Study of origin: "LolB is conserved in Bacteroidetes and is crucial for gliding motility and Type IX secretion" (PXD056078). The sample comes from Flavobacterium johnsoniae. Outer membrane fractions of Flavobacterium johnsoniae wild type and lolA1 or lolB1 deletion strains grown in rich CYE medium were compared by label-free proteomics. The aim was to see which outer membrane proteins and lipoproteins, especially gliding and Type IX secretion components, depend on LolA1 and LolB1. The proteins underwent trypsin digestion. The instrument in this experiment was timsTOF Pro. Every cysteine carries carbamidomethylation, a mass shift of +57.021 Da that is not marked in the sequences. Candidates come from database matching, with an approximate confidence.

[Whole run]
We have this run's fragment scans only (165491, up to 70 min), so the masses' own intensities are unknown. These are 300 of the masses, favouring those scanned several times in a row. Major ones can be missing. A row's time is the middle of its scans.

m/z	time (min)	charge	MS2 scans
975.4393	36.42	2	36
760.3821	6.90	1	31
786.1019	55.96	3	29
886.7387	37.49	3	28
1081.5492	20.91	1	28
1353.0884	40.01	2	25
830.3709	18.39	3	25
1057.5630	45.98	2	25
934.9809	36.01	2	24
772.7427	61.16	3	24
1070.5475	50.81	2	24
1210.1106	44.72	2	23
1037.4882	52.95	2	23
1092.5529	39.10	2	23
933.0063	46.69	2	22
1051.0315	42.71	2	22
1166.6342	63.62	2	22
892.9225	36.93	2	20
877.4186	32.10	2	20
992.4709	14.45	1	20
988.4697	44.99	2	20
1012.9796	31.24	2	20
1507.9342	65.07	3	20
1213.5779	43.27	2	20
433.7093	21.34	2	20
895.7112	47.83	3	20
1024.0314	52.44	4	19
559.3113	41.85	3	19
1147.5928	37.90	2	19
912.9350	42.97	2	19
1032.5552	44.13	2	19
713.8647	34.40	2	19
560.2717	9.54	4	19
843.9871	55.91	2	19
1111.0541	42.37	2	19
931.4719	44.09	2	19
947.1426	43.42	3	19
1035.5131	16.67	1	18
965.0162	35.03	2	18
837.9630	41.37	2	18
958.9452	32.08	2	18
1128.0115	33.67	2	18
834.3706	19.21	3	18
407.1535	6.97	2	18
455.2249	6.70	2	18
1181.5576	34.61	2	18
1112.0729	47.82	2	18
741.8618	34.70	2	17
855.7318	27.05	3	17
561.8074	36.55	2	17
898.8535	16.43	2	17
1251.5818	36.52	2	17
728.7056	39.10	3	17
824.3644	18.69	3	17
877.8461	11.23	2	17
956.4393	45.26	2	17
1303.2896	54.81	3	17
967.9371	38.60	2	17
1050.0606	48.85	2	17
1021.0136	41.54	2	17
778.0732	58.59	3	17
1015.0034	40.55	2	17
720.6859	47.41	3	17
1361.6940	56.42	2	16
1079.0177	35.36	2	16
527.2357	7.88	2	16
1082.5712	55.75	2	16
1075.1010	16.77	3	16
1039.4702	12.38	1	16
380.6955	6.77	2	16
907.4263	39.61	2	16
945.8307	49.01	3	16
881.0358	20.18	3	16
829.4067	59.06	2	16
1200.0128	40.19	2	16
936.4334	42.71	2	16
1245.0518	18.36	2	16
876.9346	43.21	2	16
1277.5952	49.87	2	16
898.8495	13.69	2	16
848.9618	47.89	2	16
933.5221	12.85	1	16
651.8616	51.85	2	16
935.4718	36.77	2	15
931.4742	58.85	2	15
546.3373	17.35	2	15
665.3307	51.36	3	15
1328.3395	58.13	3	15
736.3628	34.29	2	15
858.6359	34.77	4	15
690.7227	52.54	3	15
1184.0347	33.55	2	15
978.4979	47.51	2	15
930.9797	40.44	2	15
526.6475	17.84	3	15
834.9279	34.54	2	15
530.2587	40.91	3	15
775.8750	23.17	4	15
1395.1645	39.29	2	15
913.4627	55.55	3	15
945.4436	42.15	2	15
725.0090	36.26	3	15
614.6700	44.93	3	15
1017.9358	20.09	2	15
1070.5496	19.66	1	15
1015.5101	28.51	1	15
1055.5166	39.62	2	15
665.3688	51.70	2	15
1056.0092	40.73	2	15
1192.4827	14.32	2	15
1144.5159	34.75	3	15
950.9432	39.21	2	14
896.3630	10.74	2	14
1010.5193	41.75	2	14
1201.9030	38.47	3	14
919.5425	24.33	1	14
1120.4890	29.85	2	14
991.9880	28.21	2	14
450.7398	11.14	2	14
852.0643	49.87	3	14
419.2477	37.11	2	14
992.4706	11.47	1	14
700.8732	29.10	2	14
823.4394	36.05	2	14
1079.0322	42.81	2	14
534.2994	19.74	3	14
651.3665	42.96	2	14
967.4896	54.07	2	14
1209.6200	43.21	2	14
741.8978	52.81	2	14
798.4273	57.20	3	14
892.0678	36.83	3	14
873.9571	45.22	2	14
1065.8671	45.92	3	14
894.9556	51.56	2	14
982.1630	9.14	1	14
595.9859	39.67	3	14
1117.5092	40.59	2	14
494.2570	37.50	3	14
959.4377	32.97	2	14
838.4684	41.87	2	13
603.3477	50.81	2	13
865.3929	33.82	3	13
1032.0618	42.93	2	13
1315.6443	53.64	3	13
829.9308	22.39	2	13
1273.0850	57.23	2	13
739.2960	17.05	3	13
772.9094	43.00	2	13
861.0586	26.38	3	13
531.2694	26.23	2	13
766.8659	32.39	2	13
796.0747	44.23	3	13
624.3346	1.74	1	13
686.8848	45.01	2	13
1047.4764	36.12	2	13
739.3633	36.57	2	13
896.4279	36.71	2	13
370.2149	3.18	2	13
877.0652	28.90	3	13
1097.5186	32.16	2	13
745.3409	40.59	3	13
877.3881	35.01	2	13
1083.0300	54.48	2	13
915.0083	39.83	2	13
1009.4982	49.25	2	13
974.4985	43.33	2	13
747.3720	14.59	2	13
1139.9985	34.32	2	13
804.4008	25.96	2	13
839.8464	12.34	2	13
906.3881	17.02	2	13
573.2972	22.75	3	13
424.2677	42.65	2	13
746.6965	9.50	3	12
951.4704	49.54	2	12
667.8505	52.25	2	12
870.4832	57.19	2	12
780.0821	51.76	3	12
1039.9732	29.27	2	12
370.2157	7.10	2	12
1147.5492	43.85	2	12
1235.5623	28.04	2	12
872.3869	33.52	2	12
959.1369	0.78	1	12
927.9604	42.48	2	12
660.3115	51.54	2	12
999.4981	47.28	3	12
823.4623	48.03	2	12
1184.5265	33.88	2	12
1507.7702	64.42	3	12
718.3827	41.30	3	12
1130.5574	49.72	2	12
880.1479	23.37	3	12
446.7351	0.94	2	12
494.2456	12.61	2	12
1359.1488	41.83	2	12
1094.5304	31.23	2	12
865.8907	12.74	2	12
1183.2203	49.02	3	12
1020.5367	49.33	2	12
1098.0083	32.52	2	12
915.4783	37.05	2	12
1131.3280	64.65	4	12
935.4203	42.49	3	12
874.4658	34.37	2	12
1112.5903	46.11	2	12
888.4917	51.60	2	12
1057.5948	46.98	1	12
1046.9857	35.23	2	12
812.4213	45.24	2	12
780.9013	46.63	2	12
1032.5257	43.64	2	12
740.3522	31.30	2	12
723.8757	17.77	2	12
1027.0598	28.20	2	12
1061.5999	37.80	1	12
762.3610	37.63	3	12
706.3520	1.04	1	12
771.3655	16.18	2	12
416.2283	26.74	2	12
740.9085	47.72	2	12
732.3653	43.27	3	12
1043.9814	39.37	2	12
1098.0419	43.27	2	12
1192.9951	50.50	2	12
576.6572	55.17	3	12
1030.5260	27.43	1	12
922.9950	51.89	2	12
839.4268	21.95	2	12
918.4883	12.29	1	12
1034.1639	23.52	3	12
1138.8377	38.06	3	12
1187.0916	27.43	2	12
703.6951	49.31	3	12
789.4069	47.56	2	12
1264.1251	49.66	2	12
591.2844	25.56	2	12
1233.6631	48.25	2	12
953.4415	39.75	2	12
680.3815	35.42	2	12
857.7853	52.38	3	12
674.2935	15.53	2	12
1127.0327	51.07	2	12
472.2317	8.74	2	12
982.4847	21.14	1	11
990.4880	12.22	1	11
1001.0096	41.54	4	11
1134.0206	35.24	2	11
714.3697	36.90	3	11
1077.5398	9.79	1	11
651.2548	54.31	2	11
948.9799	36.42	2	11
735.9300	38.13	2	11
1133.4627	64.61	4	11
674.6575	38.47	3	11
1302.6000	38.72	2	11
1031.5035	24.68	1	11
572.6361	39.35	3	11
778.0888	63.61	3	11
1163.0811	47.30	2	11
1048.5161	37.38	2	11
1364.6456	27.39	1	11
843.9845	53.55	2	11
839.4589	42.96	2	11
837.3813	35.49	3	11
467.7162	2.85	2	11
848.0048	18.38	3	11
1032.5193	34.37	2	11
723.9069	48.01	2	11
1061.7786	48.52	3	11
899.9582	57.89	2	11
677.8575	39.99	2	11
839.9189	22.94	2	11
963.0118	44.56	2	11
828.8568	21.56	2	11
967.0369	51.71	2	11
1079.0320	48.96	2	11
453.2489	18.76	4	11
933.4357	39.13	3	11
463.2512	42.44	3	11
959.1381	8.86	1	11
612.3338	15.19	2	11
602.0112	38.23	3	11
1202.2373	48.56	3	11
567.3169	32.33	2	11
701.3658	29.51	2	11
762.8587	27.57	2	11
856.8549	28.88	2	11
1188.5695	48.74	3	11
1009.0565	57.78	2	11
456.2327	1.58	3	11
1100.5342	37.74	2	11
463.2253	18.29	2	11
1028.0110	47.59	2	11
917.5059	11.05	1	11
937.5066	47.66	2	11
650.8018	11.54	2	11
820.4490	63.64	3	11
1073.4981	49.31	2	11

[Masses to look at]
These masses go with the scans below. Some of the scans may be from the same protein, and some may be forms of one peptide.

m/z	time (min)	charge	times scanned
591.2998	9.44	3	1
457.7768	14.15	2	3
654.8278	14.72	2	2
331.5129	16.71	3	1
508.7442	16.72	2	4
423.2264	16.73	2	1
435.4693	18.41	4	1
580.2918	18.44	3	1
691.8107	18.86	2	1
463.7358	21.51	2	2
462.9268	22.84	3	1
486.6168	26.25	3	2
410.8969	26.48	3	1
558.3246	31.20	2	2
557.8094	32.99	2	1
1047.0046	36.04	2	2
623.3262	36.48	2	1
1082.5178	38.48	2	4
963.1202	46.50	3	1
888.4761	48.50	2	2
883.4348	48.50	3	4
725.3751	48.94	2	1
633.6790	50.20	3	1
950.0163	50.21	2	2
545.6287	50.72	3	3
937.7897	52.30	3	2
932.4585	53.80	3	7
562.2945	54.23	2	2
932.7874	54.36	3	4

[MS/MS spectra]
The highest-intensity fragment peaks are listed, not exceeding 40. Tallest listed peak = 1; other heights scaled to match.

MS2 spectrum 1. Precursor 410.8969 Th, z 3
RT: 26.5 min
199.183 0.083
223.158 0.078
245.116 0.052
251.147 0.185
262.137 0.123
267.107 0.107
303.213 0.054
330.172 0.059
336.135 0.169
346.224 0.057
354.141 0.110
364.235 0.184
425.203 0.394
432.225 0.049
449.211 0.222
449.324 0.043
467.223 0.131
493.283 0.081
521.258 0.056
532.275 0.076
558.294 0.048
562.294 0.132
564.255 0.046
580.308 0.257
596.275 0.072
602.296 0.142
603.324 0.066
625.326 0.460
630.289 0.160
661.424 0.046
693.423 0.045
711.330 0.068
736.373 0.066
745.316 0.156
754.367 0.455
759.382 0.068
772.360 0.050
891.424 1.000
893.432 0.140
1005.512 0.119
Assignment: LIIHESIYDK
Probability correct: 0.99
What each peak is:
a2: 199.183
y2-NH3: 245.116
y2: 262.137
internal-HES: 354.141
internal-IIH: 364.235
y3: 425.203
internal-IHES: 467.223
y4-NH3: 521.258
y5: 625.326
y6: 754.367
y7: 891.424

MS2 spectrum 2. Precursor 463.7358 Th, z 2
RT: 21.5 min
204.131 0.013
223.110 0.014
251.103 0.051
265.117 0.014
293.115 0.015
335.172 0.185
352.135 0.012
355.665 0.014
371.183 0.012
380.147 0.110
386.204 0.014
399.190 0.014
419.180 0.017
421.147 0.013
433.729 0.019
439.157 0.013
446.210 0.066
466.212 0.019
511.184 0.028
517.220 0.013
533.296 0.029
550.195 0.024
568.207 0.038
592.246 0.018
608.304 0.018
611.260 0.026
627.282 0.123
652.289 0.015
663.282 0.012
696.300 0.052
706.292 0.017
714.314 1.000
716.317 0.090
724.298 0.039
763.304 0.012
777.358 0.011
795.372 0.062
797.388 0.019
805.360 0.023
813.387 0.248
Assignment: LVSYEMGK
Probability correct: 0.99
What each peak is:
y2: 204.131
internal-SY-CO: 223.110
internal-SY: 251.103
internal-YE-CO: 265.117
internal-YE: 293.115
y3: 335.172
internal-SYE: 380.147
y4-H2O: 446.210
internal-SYEM: 511.184
y5: 627.282
y6-H2O: 696.300
y6: 714.314
y7-H2O: 795.372
y7: 813.387

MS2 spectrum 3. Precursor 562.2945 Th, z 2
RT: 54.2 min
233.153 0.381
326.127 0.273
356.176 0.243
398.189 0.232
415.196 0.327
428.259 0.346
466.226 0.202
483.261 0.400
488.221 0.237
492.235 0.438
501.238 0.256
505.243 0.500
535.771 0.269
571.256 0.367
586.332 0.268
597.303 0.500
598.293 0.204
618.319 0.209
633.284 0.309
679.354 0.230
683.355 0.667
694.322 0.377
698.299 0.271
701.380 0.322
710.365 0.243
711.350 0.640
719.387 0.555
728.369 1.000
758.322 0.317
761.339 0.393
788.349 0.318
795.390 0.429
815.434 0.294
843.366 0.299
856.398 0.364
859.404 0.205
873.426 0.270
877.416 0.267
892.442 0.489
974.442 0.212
Assignment: WSINLNYTL
Probability correct: 0.90
What each peak is:
y2: 233.153
b4: 501.238
internal-NLNY: 505.243
b5-NH3: 597.303
b6-H2O: 710.365
b6-NH3: 711.350
b6: 728.369
b7-H2O: 873.426

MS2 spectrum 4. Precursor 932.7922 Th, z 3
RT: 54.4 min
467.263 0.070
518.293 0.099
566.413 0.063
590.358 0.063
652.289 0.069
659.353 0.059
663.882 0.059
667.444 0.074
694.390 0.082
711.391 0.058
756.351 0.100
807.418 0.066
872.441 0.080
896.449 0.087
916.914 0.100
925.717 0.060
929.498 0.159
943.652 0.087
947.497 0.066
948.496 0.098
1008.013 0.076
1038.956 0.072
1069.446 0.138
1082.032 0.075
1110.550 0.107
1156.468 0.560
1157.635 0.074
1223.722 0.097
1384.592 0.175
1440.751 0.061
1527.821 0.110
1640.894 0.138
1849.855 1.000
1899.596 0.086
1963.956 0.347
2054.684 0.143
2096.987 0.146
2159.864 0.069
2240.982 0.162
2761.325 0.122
Assignment: FSIGINAMLPIQQNLSN(+0.98)GNMEANYR
Probability correct: 0.65
Other possibilities: FSIGINAMLPIQQNLSNGN(+0.98)MEANYR, 0.15; FSIGINAMLPIQQNLSNGNMEAN(+0.98)YR, 0.10
What each peak is, assuming the first:
internal-PIQQ: 467.263
b5: 518.293
internal-PIQQNL: 694.390
y16-NH3++: 916.914
b9-H2O: 929.498
b9: 947.497
y9: 1069.446
y10: 1156.468
b11: 1157.635
b14: 1527.821
b15: 1640.894
y16: 1849.855

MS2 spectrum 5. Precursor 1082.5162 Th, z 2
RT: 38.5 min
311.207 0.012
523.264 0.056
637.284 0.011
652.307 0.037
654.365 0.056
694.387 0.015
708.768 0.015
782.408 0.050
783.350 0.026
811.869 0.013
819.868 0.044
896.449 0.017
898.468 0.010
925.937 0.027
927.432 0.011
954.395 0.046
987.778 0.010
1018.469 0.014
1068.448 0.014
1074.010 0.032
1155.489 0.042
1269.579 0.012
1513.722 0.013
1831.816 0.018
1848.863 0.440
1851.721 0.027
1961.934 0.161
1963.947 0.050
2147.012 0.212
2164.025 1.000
Assignment: AMLPIQQNLSNGNMEANYR
Probability correct: 0.99
What each peak is:
y4: 523.264
y5: 652.307
b6: 654.365
internal-PIQQNL: 694.387
b7: 782.408
y6: 783.350
y14++: 819.868
b8: 896.449
y8: 954.395
y9: 1068.448
parent-NH3++: 1074.010
y10: 1155.489
y16-NH3: 1831.816
y16: 1848.863
y17: 1961.934
parent: 2164.025

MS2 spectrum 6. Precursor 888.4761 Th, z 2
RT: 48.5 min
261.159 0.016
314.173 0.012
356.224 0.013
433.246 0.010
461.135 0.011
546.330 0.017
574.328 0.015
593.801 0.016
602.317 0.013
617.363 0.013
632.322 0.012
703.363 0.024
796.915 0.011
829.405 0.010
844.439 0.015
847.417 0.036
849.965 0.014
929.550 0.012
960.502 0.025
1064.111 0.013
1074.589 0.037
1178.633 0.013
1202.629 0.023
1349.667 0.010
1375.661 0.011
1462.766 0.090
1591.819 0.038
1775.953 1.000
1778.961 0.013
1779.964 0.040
Assignment: ALELFELIDEKEAAGK
Probability correct: 0.40
What each peak is:
b3: 314.173
a5: 546.330
b5: 574.328
b6: 703.363
y8-H2O: 829.405
y15-NH3++: 844.439
y8: 847.417
b8: 929.550
y9: 960.502
y11: 1202.629
y13: 1462.766
y14: 1591.819
parent: 1775.953

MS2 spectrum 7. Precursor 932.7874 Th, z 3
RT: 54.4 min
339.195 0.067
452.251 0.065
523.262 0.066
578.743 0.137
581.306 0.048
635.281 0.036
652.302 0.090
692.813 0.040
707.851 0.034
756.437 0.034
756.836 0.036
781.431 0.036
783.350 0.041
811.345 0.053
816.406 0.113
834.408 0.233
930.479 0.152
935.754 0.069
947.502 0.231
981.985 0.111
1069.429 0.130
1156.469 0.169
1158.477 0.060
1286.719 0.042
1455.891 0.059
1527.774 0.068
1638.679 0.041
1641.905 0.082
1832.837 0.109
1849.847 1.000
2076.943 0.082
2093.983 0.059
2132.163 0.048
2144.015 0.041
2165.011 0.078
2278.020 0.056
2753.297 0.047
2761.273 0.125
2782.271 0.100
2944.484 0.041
Compared with scan 5, this peptide measures about 632.32 Da heavier. Shared peaks include that scan's y4, y5 and y6.
Assignment: FSIGINAMLPIQQNLSN(+0.98)GNMEANYR
Probability correct: 0.70
Other possibilities: FSIGINAMLPIQQNLSNGN(+0.98)MEANYR, 0.15
What each peak is, assuming the first:
y4: 523.262
y10++: 578.743
internal-PIQQN: 581.306
y11++: 635.281
y5: 652.302
y6: 783.350
y14-H2O++: 811.345
b8-H2O: 816.406
b8: 834.408
b9-NH3: 930.479
b9: 947.502
y17++: 981.985
y9: 1069.429
y10: 1156.469
b14: 1527.774
y16-NH3: 1832.837
y16: 1849.847
y18-NH3: 2076.943
y18: 2093.983
y19: 2165.011

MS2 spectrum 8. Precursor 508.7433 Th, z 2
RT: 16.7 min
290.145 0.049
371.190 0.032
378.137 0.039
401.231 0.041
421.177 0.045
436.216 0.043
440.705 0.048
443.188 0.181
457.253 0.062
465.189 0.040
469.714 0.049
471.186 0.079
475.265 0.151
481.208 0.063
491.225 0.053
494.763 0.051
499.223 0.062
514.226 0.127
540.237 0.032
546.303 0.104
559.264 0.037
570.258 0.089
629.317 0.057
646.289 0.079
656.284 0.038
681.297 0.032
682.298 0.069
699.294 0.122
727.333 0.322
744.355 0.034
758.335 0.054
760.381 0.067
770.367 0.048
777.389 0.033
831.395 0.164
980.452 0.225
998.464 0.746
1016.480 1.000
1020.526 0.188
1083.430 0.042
Assignment: FGIEAGKDR and an aluminium ion in place of three protons (+23.958 Da), position not fixed by the fragments
Probability correct: 0.90
What each peak is:
y2: 290.145
a4: 443.188
y4-H2O: 457.253
b4: 471.186
y4: 475.265
y5: 546.303
y6-H2O: 681.297
y6: 699.294
b7: 727.333
parent: 1016.480

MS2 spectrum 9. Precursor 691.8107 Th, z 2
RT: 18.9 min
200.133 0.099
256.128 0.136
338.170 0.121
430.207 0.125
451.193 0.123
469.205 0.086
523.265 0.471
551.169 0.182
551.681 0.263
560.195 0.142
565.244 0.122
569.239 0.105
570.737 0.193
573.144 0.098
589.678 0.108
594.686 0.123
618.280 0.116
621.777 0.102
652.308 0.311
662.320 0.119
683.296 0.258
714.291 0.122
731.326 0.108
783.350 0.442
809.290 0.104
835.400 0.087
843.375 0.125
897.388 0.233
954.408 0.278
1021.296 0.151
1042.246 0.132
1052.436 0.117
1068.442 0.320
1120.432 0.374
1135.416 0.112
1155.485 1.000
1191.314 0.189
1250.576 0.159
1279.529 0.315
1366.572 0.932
Against scan 5, this peptide measures about 781.41 Da lighter. The peaks in common include scan 5's y4, y5, y6, y8, y9 and y10.
Assignment: NLSNGNMEANYR
Probability correct: 0.99
What each peak is:
b5-NH3: 469.205
y4: 523.265
y10-H2O++: 569.239
y5: 652.308
parent-NH3++: 683.296
b7-NH3: 714.291
b7: 731.326
y6: 783.350
y7: 897.388
y8: 954.408
y9: 1068.442
y10: 1155.485
y11-H2O: 1250.576

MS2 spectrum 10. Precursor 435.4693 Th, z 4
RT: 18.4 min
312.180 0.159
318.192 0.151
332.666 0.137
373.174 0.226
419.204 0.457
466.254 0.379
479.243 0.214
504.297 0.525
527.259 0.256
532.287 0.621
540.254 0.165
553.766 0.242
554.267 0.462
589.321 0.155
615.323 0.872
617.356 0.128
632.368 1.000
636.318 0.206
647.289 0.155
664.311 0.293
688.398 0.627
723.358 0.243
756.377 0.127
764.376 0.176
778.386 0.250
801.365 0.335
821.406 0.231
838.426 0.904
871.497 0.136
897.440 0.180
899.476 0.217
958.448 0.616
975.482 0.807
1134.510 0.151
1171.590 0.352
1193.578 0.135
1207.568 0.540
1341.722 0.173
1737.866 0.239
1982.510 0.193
Assignment: (-17.03)-QLHGLTMHSERPGHR
Probability correct: 0.99
What each peak is:
y2: 312.180
b10+++: 373.174
b4: 419.204
y4: 466.254
y8-H2O++: 479.243
b5: 532.287
y9++: 553.766
b6-H2O: 615.323
b7: 764.376
y7-NH3: 821.406
y7: 838.426
y8-NH3: 958.448
y8: 975.482
y10: 1207.568

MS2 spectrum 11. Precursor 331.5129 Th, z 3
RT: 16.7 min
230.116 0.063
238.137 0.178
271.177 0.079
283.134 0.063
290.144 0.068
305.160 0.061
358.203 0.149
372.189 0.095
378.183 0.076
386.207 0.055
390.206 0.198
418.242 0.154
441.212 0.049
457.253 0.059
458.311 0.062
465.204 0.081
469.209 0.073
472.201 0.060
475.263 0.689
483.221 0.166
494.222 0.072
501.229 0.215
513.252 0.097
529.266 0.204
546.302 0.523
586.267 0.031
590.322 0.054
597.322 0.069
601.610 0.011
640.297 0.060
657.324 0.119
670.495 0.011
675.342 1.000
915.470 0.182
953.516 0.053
Compared with scan 8, this peptide measures about 23.96 Da lighter. Recurring here: that scan's y2, y4 and y5. Moved by the same mass: that scan's y6 to 675.342.
Assignment: FGIEAGKDR
Probability correct: 0.99
What each peak is:
y4++: 238.137
y2: 290.144
internal-AGKD: 372.189
y7-NH3++: 386.207
y3: 418.242
y4-H2O: 457.253
y4: 475.263
y5-NH3: 529.266
y5: 546.302
y6-H2O: 657.324
y6: 675.342

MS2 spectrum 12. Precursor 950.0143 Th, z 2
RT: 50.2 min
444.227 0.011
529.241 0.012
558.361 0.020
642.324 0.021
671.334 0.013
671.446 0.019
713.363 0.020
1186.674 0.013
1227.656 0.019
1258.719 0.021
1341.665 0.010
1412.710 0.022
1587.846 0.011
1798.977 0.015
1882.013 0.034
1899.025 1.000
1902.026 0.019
Assignment: TPLCGIACQNIIAQVIK
Probability correct: 0.90
What each peak is:
b5: 529.241
y5: 558.361
b6: 642.324
y6: 671.446
b7: 713.363
y10: 1186.674
b12: 1341.665
b13: 1412.710
y14: 1587.846
parent: 1899.025

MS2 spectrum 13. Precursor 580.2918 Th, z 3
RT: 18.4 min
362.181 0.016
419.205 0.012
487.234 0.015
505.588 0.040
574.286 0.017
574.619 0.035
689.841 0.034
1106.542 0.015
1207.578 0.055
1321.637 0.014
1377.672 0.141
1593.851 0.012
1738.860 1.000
Assignment: (-17.03)-QLHGLTMHSERPGHR
Probability correct: 0.90
What each peak is:
b3: 362.181
b4: 419.205
y13+++: 505.588
parent-H2O+++: 574.286
parent-NH3+++: 574.619
y9: 1106.542
y10: 1207.578
y12: 1377.672
parent: 1738.860

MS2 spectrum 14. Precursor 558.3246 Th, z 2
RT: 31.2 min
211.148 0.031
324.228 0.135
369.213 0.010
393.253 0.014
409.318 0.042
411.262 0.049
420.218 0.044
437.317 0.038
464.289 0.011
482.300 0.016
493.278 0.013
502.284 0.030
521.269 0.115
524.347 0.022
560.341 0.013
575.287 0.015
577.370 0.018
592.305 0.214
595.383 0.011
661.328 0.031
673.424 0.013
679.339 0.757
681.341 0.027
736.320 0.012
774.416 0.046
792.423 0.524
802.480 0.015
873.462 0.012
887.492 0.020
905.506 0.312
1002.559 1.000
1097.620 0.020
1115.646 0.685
Assignment: IPLISATGSTR
Probability correct: 0.99
What each peak is:
b2: 211.148
b3: 324.228
a4: 409.318
internal-PLIS: 411.262
y4: 420.218
b4: 437.317
internal-PLISA: 482.300
y5: 521.269
b5: 524.347
y6-NH3: 575.287
b6-H2O: 577.370
y6: 592.305
b6: 595.383
y7-H2O: 661.328
y7: 679.339
y8-H2O: 774.416
y8: 792.423
y9-H2O: 887.492
y9: 905.506
y10: 1002.559
parent: 1115.646

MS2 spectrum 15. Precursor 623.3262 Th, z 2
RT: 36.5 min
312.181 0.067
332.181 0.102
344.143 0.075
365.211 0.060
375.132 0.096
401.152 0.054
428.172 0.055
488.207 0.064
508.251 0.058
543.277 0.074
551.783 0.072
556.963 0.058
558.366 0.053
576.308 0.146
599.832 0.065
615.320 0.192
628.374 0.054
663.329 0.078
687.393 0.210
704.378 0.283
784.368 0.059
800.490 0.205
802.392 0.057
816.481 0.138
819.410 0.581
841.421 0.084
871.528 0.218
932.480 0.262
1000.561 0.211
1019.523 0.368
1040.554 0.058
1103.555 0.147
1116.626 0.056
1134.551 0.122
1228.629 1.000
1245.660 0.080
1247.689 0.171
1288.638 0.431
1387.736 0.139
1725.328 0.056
Assignment: MNEALEQLGIK
Probability correct: 0.99
What each peak is:
b3: 375.132
y5: 558.366
y6: 687.393
y7: 800.490
y8: 871.528
y9: 1000.561

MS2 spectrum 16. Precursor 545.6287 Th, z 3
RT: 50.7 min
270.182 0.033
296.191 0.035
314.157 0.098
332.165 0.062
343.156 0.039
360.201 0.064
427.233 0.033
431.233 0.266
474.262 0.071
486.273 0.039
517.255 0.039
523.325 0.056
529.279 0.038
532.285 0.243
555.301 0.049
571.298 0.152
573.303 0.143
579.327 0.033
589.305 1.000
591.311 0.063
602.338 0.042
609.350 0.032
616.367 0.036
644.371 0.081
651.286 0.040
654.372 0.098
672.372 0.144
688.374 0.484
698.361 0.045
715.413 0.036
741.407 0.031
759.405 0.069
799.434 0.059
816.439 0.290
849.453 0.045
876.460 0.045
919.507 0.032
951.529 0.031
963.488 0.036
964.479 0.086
Assignment: MTVIGAVFGAVGTAGQR
Probability correct: 0.99
What each peak is:
internal-VIG: 270.182
b3-H2O: 314.157
b3: 332.165
y3: 360.201
b4-H2O: 427.233
y4: 431.233
y5: 532.285
b6-H2O: 555.301
y6-H2O: 571.298
b6: 573.303
y6: 589.305
b7-H2O: 654.372
b7: 672.372
y7: 688.374
y8-H2O: 741.407
y8: 759.405
y9: 816.439
b9: 876.460
y10: 963.488

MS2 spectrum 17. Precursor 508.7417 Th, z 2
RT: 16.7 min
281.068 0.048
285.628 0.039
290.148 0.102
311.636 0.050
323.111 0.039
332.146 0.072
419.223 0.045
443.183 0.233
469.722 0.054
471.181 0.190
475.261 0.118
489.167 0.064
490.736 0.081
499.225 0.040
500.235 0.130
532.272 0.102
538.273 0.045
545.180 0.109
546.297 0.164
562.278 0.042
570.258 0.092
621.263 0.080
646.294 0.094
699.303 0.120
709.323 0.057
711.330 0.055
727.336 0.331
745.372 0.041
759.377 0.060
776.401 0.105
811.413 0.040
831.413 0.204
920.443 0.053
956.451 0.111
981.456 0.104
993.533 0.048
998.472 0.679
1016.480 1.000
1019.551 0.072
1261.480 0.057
The same precursor as scan 8 and at about the same time. Shared peaks include that scan's b4, b7, y2, y4, y5 and y6.
Assignment: FGIEAGKDR + an aluminium ion in place of three protons (+23.958 Da) (site open)
Probability correct: 0.90
What each peak is:
y2: 290.148
b4: 471.181
y4: 475.261
parent-NH3++: 500.235
y5: 546.297
y6: 699.303
b7-H2O: 709.323
b7: 727.336
parent: 1016.480

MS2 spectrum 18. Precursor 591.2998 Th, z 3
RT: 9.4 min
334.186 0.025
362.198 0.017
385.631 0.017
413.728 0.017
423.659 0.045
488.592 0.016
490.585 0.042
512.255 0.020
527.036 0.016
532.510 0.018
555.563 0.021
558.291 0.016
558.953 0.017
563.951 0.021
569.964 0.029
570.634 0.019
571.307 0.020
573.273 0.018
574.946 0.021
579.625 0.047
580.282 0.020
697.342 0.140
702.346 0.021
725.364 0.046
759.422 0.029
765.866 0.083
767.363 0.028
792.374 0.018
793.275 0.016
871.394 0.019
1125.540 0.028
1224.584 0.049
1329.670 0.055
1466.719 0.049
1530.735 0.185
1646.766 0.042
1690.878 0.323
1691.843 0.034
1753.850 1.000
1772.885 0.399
Assignment: QLHGLTM(+15.99)HSERPGHR
Probability correct: 0.60
What each peak is:
parent-CH4SO+++: 569.964
y12++: 697.342
b12++: 702.346
y13++: 765.866
y12-CH4SO: 1329.670
y13: 1530.735

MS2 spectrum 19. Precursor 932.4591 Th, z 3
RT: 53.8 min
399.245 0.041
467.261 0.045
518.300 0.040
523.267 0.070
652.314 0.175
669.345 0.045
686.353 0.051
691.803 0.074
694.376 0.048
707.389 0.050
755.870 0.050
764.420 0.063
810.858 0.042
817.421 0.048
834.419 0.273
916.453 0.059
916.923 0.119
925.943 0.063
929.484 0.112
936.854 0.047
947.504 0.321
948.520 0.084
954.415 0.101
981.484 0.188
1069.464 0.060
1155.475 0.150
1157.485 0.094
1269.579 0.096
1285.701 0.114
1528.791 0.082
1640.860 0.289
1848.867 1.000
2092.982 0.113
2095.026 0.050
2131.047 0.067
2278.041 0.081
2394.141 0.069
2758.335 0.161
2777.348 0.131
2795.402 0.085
Compared with scan 5, this peptide measures about 631.34 Da heavier. Shared peaks include that scan's y4, y5, y8, y10 and y16. Shifted by that mass: that scan's b6 to 1285.701 (b12 here).
Assignment: FSIGINAMLPIQQNLSNGNMEANYR
Probability correct: 0.90
What each peak is:
internal-PIQQ: 467.261
b5: 518.300
y4: 523.267
y5: 652.314
b7-NH3: 686.353
y12++: 691.803
y14-H2O++: 810.858
b8: 834.419
b9-H2O: 929.484
b9: 947.504
y8: 954.415
y17++: 981.484
y10: 1155.475
b12: 1285.701
b15: 1640.860
y16: 1848.867
y18: 2092.982
y20: 2278.041

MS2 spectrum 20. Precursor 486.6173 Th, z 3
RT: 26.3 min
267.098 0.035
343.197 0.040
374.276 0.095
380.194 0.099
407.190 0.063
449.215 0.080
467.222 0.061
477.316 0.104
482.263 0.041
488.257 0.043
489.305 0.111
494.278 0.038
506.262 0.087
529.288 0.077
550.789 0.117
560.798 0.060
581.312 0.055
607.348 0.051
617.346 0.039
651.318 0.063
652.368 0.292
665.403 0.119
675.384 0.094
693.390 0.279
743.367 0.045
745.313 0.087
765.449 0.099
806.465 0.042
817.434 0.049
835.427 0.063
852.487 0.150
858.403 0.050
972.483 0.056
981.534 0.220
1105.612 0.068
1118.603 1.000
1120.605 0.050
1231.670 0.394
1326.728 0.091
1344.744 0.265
Compared with scan 1, this peptide measures about 227.16 Da heavier. Shifted by that mass: scan 1's y2 to 489.305 (y4 here), y3 to 652.368 (y5 here), y5 to 852.487 (y7 here), y6 to 981.534 (y8 here), y7 to 1118.603 (y9 here).
Assignment: LIIHESIYDKVK
Probability correct: 0.99
What each peak is:
internal-DKV: 343.197
y3: 374.276
internal-IHE: 380.194
internal-YDK: 407.190
internal-IHES: 467.222
b4: 477.316
y8-H2O++: 482.263
y4: 489.305
internal-YDKV: 506.262
y9-H2O++: 550.789
y5: 652.368
a6: 665.403
b6-H2O: 675.384
b6: 693.390
y6: 765.449
b7: 806.465
y7: 852.487
y8: 981.534
y9: 1118.603
y10: 1231.670
y11-H2O: 1326.728
y11: 1344.744

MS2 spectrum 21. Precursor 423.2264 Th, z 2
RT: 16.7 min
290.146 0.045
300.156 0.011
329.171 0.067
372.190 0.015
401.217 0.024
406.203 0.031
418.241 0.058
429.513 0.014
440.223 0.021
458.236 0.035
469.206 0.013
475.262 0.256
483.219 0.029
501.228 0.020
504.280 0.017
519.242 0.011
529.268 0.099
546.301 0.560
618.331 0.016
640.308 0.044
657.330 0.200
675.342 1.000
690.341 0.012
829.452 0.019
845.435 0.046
Compared with scan 11, the neutral mass is about 147.08 Da lighter. Shared peaks include scan 11's y2, y3, y4, y5 and y6.
Assignment: GIEAGKDR
Probability correct: 0.99
What each peak is:
y2: 290.146
b3: 300.156
y6-H2O++: 329.171
internal-AGKD: 372.190
y3-NH3: 401.217
y3: 418.241
y4-NH3: 458.236
y4: 475.262
y5-NH3: 529.268
y5: 546.301
y6-H2O: 657.330
y6: 675.342

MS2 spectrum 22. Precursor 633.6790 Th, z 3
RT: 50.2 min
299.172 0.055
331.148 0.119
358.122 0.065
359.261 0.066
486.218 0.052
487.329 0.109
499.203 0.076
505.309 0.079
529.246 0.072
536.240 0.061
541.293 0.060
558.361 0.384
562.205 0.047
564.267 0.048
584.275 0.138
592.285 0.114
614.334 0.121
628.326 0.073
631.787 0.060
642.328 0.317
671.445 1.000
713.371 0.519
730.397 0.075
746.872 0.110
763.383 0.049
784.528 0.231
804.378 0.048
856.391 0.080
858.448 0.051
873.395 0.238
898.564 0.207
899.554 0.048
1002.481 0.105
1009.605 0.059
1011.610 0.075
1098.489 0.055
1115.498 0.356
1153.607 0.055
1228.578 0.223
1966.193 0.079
Same neutral mass as scan 12, in a different charge state and at about the same time. Recurring here: that scan's b5, b6, b7, y5 and y6.
Assignment: TPLCGIACQNIIAQVIK
Probability correct: 0.98
What each peak is:
internal-AQV: 299.172
y3: 359.261
y4: 487.329
y9-NH3++: 505.309
b5: 529.246
y5: 558.361
a6: 614.334
b6: 642.328
y6: 671.445
b7: 713.371
y7: 784.528
b8: 873.395
y8: 898.564
y9-NH3: 1009.605
b10: 1115.498
b11: 1228.578

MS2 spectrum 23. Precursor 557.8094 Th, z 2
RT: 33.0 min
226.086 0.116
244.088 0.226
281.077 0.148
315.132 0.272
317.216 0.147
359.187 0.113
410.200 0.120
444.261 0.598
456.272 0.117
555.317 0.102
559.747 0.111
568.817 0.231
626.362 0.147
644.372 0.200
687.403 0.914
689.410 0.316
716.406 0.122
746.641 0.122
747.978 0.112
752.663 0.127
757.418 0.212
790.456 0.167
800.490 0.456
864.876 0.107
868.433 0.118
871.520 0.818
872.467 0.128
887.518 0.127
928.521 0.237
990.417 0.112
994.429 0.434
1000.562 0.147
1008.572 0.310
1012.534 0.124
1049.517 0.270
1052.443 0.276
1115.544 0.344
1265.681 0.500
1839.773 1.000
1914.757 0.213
Relative to scan 15, the neutral mass is about 131.03 Da lighter. Shared peaks include that scan's y6, y7, y8 and y9.
Assignment: NEALEQLGIK
Probability correct: 0.99
What each peak is:
b2-H2O: 226.086
b2: 244.088
b3: 315.132
y3: 317.216
b4-H2O: 410.200
y6: 687.403
y7: 800.490
y8: 871.520
y9: 1000.562

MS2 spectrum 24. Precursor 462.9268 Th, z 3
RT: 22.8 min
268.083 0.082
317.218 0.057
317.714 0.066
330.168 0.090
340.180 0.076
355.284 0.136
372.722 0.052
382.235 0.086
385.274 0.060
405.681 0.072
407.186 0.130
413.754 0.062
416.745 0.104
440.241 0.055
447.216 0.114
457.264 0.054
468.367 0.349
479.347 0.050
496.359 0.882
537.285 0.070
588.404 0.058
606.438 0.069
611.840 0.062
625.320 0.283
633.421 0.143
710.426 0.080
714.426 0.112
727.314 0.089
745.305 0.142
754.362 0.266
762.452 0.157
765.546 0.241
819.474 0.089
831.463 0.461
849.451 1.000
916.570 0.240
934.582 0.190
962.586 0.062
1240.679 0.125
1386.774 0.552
Assignment: RLIIHESIYDK
Probability correct: 0.99
What each peak is:
b5++: 317.218
internal-ESI: 330.168
a3: 355.284
b6-H2O++: 372.722
y3-H2O: 407.186
b7-NH3++: 416.745
a4: 468.367
b4: 496.359
b10-H2O++: 611.840
y5: 625.320
b5: 633.421
y6: 754.362
b6: 762.452
a8: 934.582
b8: 962.586
b10: 1240.679
parent: 1386.774

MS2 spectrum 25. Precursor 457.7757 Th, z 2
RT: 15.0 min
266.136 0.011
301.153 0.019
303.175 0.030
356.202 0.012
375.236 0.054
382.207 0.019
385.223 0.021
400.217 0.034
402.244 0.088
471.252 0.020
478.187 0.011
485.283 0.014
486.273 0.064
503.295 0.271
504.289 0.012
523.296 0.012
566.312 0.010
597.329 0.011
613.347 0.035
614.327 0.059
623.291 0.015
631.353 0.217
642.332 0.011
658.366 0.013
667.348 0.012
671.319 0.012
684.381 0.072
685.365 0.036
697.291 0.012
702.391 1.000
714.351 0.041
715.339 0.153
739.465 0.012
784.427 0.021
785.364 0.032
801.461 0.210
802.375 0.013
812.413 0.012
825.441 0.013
Assignment: IVAQTVAGR
Probability correct: 0.99
What each peak is:
internal-AQT: 301.153
y3: 303.175
y4-NH3: 385.223
internal-VAQT: 400.217
y4: 402.244
y5-H2O: 485.283
y5-NH3: 486.273
y5: 503.295
y6-H2O: 613.347
y6-NH3: 614.327
y6: 631.353
y7-H2O: 684.381
y7-NH3: 685.365
y7: 702.391
y8-NH3: 784.427
y8: 801.461

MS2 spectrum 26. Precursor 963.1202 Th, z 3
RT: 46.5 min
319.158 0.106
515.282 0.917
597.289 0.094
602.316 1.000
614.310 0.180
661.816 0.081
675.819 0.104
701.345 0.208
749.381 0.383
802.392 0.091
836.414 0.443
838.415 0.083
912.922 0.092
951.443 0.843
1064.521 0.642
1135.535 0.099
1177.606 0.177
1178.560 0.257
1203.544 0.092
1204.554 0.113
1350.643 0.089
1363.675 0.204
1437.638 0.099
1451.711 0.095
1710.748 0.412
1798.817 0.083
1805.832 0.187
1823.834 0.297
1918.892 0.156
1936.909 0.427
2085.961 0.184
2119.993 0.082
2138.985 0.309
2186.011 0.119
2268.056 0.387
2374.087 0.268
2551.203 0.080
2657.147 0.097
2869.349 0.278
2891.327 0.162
Assignment: LVNEGTSTGTENFSSGEILDSFSPVDGK
Probability correct: 0.99
What each peak is:
y3: 319.158
y5: 515.282
b6-NH3: 597.289
y6: 602.316
b6: 614.310
b7: 701.345
y7: 749.381
b8: 802.392
y8: 836.414
y9: 951.443
y10: 1064.521
y11: 1177.606
b12: 1203.544
b12 13C: 1204.554
y13: 1363.675
b14: 1437.638
b17: 1710.748
y17: 1798.817
b18-H2O: 1805.832
b18: 1823.834
b19-H2O: 1918.892
b19: 1936.909
y20: 2085.961
b21: 2138.985
b22-H2O: 2268.056
b25-H2O: 2551.203
y26-H2O: 2657.147

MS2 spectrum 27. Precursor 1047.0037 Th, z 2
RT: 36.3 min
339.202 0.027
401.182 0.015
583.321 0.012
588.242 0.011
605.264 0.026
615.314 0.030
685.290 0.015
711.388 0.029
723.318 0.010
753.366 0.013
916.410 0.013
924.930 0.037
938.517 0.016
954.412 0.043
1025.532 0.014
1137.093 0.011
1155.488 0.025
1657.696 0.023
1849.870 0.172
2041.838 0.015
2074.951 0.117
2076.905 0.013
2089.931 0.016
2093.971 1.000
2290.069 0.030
Relative to scan 5, this peptide measures about 71.03 Da lighter. The peaks in common include scan 5's y8 and y10. Shifted by that mass: scan 5's b7 to 711.388 (b6 here).
Assignment: MLPIQQNLSNGNMEANYR
Probability correct: 0.90
What each peak is:
b5: 583.321
b6: 711.388
y16++: 924.930
b8: 938.517
y8: 954.412
y10: 1155.488

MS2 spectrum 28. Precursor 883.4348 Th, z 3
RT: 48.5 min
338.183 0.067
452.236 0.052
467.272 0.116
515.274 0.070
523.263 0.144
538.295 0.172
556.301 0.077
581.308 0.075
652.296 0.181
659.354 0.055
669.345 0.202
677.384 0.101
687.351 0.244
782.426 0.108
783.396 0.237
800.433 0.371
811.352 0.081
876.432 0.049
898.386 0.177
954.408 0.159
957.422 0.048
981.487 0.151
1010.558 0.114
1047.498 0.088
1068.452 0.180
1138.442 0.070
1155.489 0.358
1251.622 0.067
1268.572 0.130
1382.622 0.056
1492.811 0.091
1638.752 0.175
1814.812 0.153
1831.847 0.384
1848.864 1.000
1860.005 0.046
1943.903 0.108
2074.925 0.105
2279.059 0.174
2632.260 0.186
Compared with scan 19, the neutral mass is about 147.07 Da lighter. Recurring here: that scan's y4, y8, y10, y16 and y17++. Moved by the same mass: that scan's b8 to 687.351 (b7 here), b9 to 800.433 (b8 here).
Assignment: SIGINAMLPIQQNLSNGNMEANYR
Probability correct: 0.99
What each peak is:
y2: 338.183
y4: 523.263
b6-H2O: 538.295
b6: 556.301
internal-PIQQN: 581.308
y5: 652.296
a7: 659.354
b7-H2O: 669.345
b7: 687.351
b8-H2O: 782.426
b8-NH3: 783.396
b8: 800.433
y14-NH3++: 811.352
y8: 954.408
y17++: 981.487
b10: 1010.558
y9: 1068.452
y10-NH3: 1138.442
y10: 1155.489
y11: 1268.572
y12: 1382.622
y14: 1638.752
y16-NH3: 1831.847
y16: 1848.864

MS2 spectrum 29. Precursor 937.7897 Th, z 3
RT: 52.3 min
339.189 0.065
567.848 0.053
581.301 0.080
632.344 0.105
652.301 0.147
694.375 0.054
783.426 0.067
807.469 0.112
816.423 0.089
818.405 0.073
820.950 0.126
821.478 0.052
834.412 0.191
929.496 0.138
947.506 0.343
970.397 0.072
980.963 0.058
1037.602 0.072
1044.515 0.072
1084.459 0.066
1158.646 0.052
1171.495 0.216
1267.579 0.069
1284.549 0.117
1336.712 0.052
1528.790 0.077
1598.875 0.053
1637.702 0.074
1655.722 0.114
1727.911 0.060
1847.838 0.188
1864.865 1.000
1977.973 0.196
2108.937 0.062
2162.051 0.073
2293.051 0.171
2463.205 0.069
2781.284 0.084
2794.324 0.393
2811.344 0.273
Against scan 19, this peptide measures about 15.99 Da heavier. The peaks in common include that scan's b8, b9 and y5. Shifted by that mass: scan 19's y8 to 970.397, y16 to 1864.865.
Assignment: FSIGINAMLPIQQNLSNGNM(+15.99)EANYR
Probability correct: 0.90
What each peak is:
b6: 632.344
y5: 652.301
b8-H2O: 816.423
b8: 834.412
b9-H2O: 929.496
b9: 947.506
y8: 970.397
y17-NH3++: 980.963
y9: 1084.459
y10: 1171.495
y11: 1284.549
y14-NH3: 1637.702
b16: 1727.911
y16-NH3: 1847.838
y16: 1864.865
y17: 1977.973
y19-H2O: 2162.051
parent: 2811.344

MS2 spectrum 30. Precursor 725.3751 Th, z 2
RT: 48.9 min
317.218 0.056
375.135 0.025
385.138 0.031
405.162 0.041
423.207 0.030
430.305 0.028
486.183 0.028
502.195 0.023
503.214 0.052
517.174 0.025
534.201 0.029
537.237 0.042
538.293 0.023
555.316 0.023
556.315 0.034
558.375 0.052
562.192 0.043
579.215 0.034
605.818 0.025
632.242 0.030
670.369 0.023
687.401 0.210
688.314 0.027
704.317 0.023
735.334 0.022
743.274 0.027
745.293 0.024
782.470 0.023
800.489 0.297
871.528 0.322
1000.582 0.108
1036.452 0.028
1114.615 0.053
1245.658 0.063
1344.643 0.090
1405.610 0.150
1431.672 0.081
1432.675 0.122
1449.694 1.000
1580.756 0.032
Compared with scan 15, the neutral mass is about 204.10 Da heavier. The peaks in common include scan 15's y6, y7, y8 and y9.
Assignment: FGMNEALEQLGIK
Probability correct: 0.99
What each peak is:
y3: 317.218
internal-MNE: 375.135
y4: 430.305
b5-NH3: 562.192
b6-H2O: 632.242
y6-NH3: 670.369
y6: 687.401
y7-H2O: 782.470
y7: 800.489
y8: 871.528
y9: 1000.582
y10: 1114.615
y11: 1245.658

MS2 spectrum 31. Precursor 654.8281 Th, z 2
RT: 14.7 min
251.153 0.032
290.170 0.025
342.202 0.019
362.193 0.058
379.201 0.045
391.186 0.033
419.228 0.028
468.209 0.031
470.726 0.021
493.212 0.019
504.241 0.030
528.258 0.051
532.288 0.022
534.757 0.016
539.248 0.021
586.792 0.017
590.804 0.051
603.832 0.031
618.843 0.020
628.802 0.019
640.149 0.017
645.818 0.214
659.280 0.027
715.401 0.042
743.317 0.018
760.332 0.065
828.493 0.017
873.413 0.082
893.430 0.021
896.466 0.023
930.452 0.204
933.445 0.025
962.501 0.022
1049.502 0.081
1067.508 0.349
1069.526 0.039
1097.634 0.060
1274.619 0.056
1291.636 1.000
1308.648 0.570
Assignment: QLHGLTMHSER
Probability correct: 0.99
What each peak is:
y3: 391.186
y4: 528.258
b5-NH3: 532.288
y10++: 590.804
parent-H2O++: 645.818
y5: 659.280
y6-NH3: 743.317
y6: 760.332
y7: 873.413
y8: 930.452
y9-H2O: 1049.502
y9: 1067.508
parent: 1308.648

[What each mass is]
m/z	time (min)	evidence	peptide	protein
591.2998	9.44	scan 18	QLHGLTM(+15.99)HSERPGHR (uncertain)	aldehyde dehydrogenase (NAD(+)) (A0A1M6QA88), if the peptide is right
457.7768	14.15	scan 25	IVAQTVAGR	aldehyde dehydrogenase (NAD(+)) (A0A1M6QA88)
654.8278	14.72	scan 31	QLHGLTMHSER	aldehyde dehydrogenase (NAD(+)) (A0A1M6QA88)
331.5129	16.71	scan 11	FGIEAGKDR	Transporter (A0A1M5JLB0)
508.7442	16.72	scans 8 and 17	FGIEAGKDR plus an aluminium ion in place of three protons (+23.958 Da), site not determined	Transporter (A0A1M5JLB0)
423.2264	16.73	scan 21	GIEAGKDR	Transporter (A0A1M5JLB0)
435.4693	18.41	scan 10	(-17.03)-QLHGLTMHSERPGHR	aldehyde dehydrogenase (NAD(+)) (A0A1M6QA88)
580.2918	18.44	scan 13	(-17.03)-QLHGLTMHSERPGHR	aldehyde dehydrogenase (NAD(+)) (A0A1M6QA88)
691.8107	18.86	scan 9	NLSNGNMEANYR	Transporter (A0A1M5JLB0)
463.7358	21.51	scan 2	LVSYEMGK	aldehyde dehydrogenase (NAD(+)) (A0A1M6QA88)
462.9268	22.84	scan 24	RLIIHESIYDK	aldehyde dehydrogenase (NAD(+)) (A0A1M6QA88)
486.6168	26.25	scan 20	LIIHESIYDKVK	aldehyde dehydrogenase (NAD(+)) (A0A1M6QA88)
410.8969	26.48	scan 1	LIIHESIYDK	aldehyde dehydrogenase (NAD(+)) (A0A1M6QA88)
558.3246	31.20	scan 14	IPLISATGSTR	aldehyde dehydrogenase (NAD(+)) (A0A1M6QA88)
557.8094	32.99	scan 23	NEALEQLGIK	aldehyde dehydrogenase (NAD(+)) (A0A1M6QA88)
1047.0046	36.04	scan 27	MLPIQQNLSNGNMEANYR	Transporter (A0A1M5JLB0)
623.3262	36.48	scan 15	MNEALEQLGIK	aldehyde dehydrogenase (NAD(+)) (A0A1M6QA88)
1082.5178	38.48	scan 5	AMLPIQQNLSNGNMEANYR	Transporter (A0A1M5JLB0)
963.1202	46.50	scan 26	LVNEGTSTGTENFSSGEILDSFSPVDGK	aldehyde dehydrogenase (NAD(+)) (A0A1M6QA88)
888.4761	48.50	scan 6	ALELFELIDEKEAAGK (only a guess)	-
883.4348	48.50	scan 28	SIGINAMLPIQQNLSNGNMEANYR	Transporter (A0A1M5JLB0)
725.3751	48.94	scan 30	FGMNEALEQLGIK	aldehyde dehydrogenase (NAD(+)) (A0A1M6QA88)
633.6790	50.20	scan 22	TPLCGIACQNIIAQVIK	aldehyde dehydrogenase (NAD(+)) (A0A1M6QA88)
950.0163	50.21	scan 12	TPLCGIACQNIIAQVIK	aldehyde dehydrogenase (NAD(+)) (A0A1M6QA88)
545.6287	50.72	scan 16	MTVIGAVFGAVGTAGQR	aldehyde dehydrogenase (NAD(+)) (A0A1M6QA88)
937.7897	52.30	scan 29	FSIGINAMLPIQQNLSNGNM(+15.99)EANYR	Transporter (A0A1M5JLB0)
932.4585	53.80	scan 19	FSIGINAMLPIQQNLSNGNMEANYR	Transporter (A0A1M5JLB0)
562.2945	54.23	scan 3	WSINLNYTL	Transporter (A0A1M5JLB0)
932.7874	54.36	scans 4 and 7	FSIGINAMLPIQQNLSN(+0.98)GNMEANYR (site uncertain)	Transporter (A0A1M5JLB0)

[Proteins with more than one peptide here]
- Scans 1, 2, 10, 12, 13, 14, 15, 16, 20, 22, 23, 24, 25, 26, 30 and 31: 14 peptides of aldehyde dehydrogenase (NAD(+)) (SAMN05444388_101725, A0A1M6QA88). These scans cover residues 8-48, 104-111, 136-150, 196-212, 240-250, 254-262, 286-302 and 308-320 of its 517 residues. Scan 18 may belong here too.
- Scans 3, 4, 5, 7, 8, 9, 11, 17, 19, 21, 27, 28 and 29: 8 peptides of Transporter (SAMN05444388_102590, A0A1M5JLB0). These scans cover residues 277-319 of its 319 residues.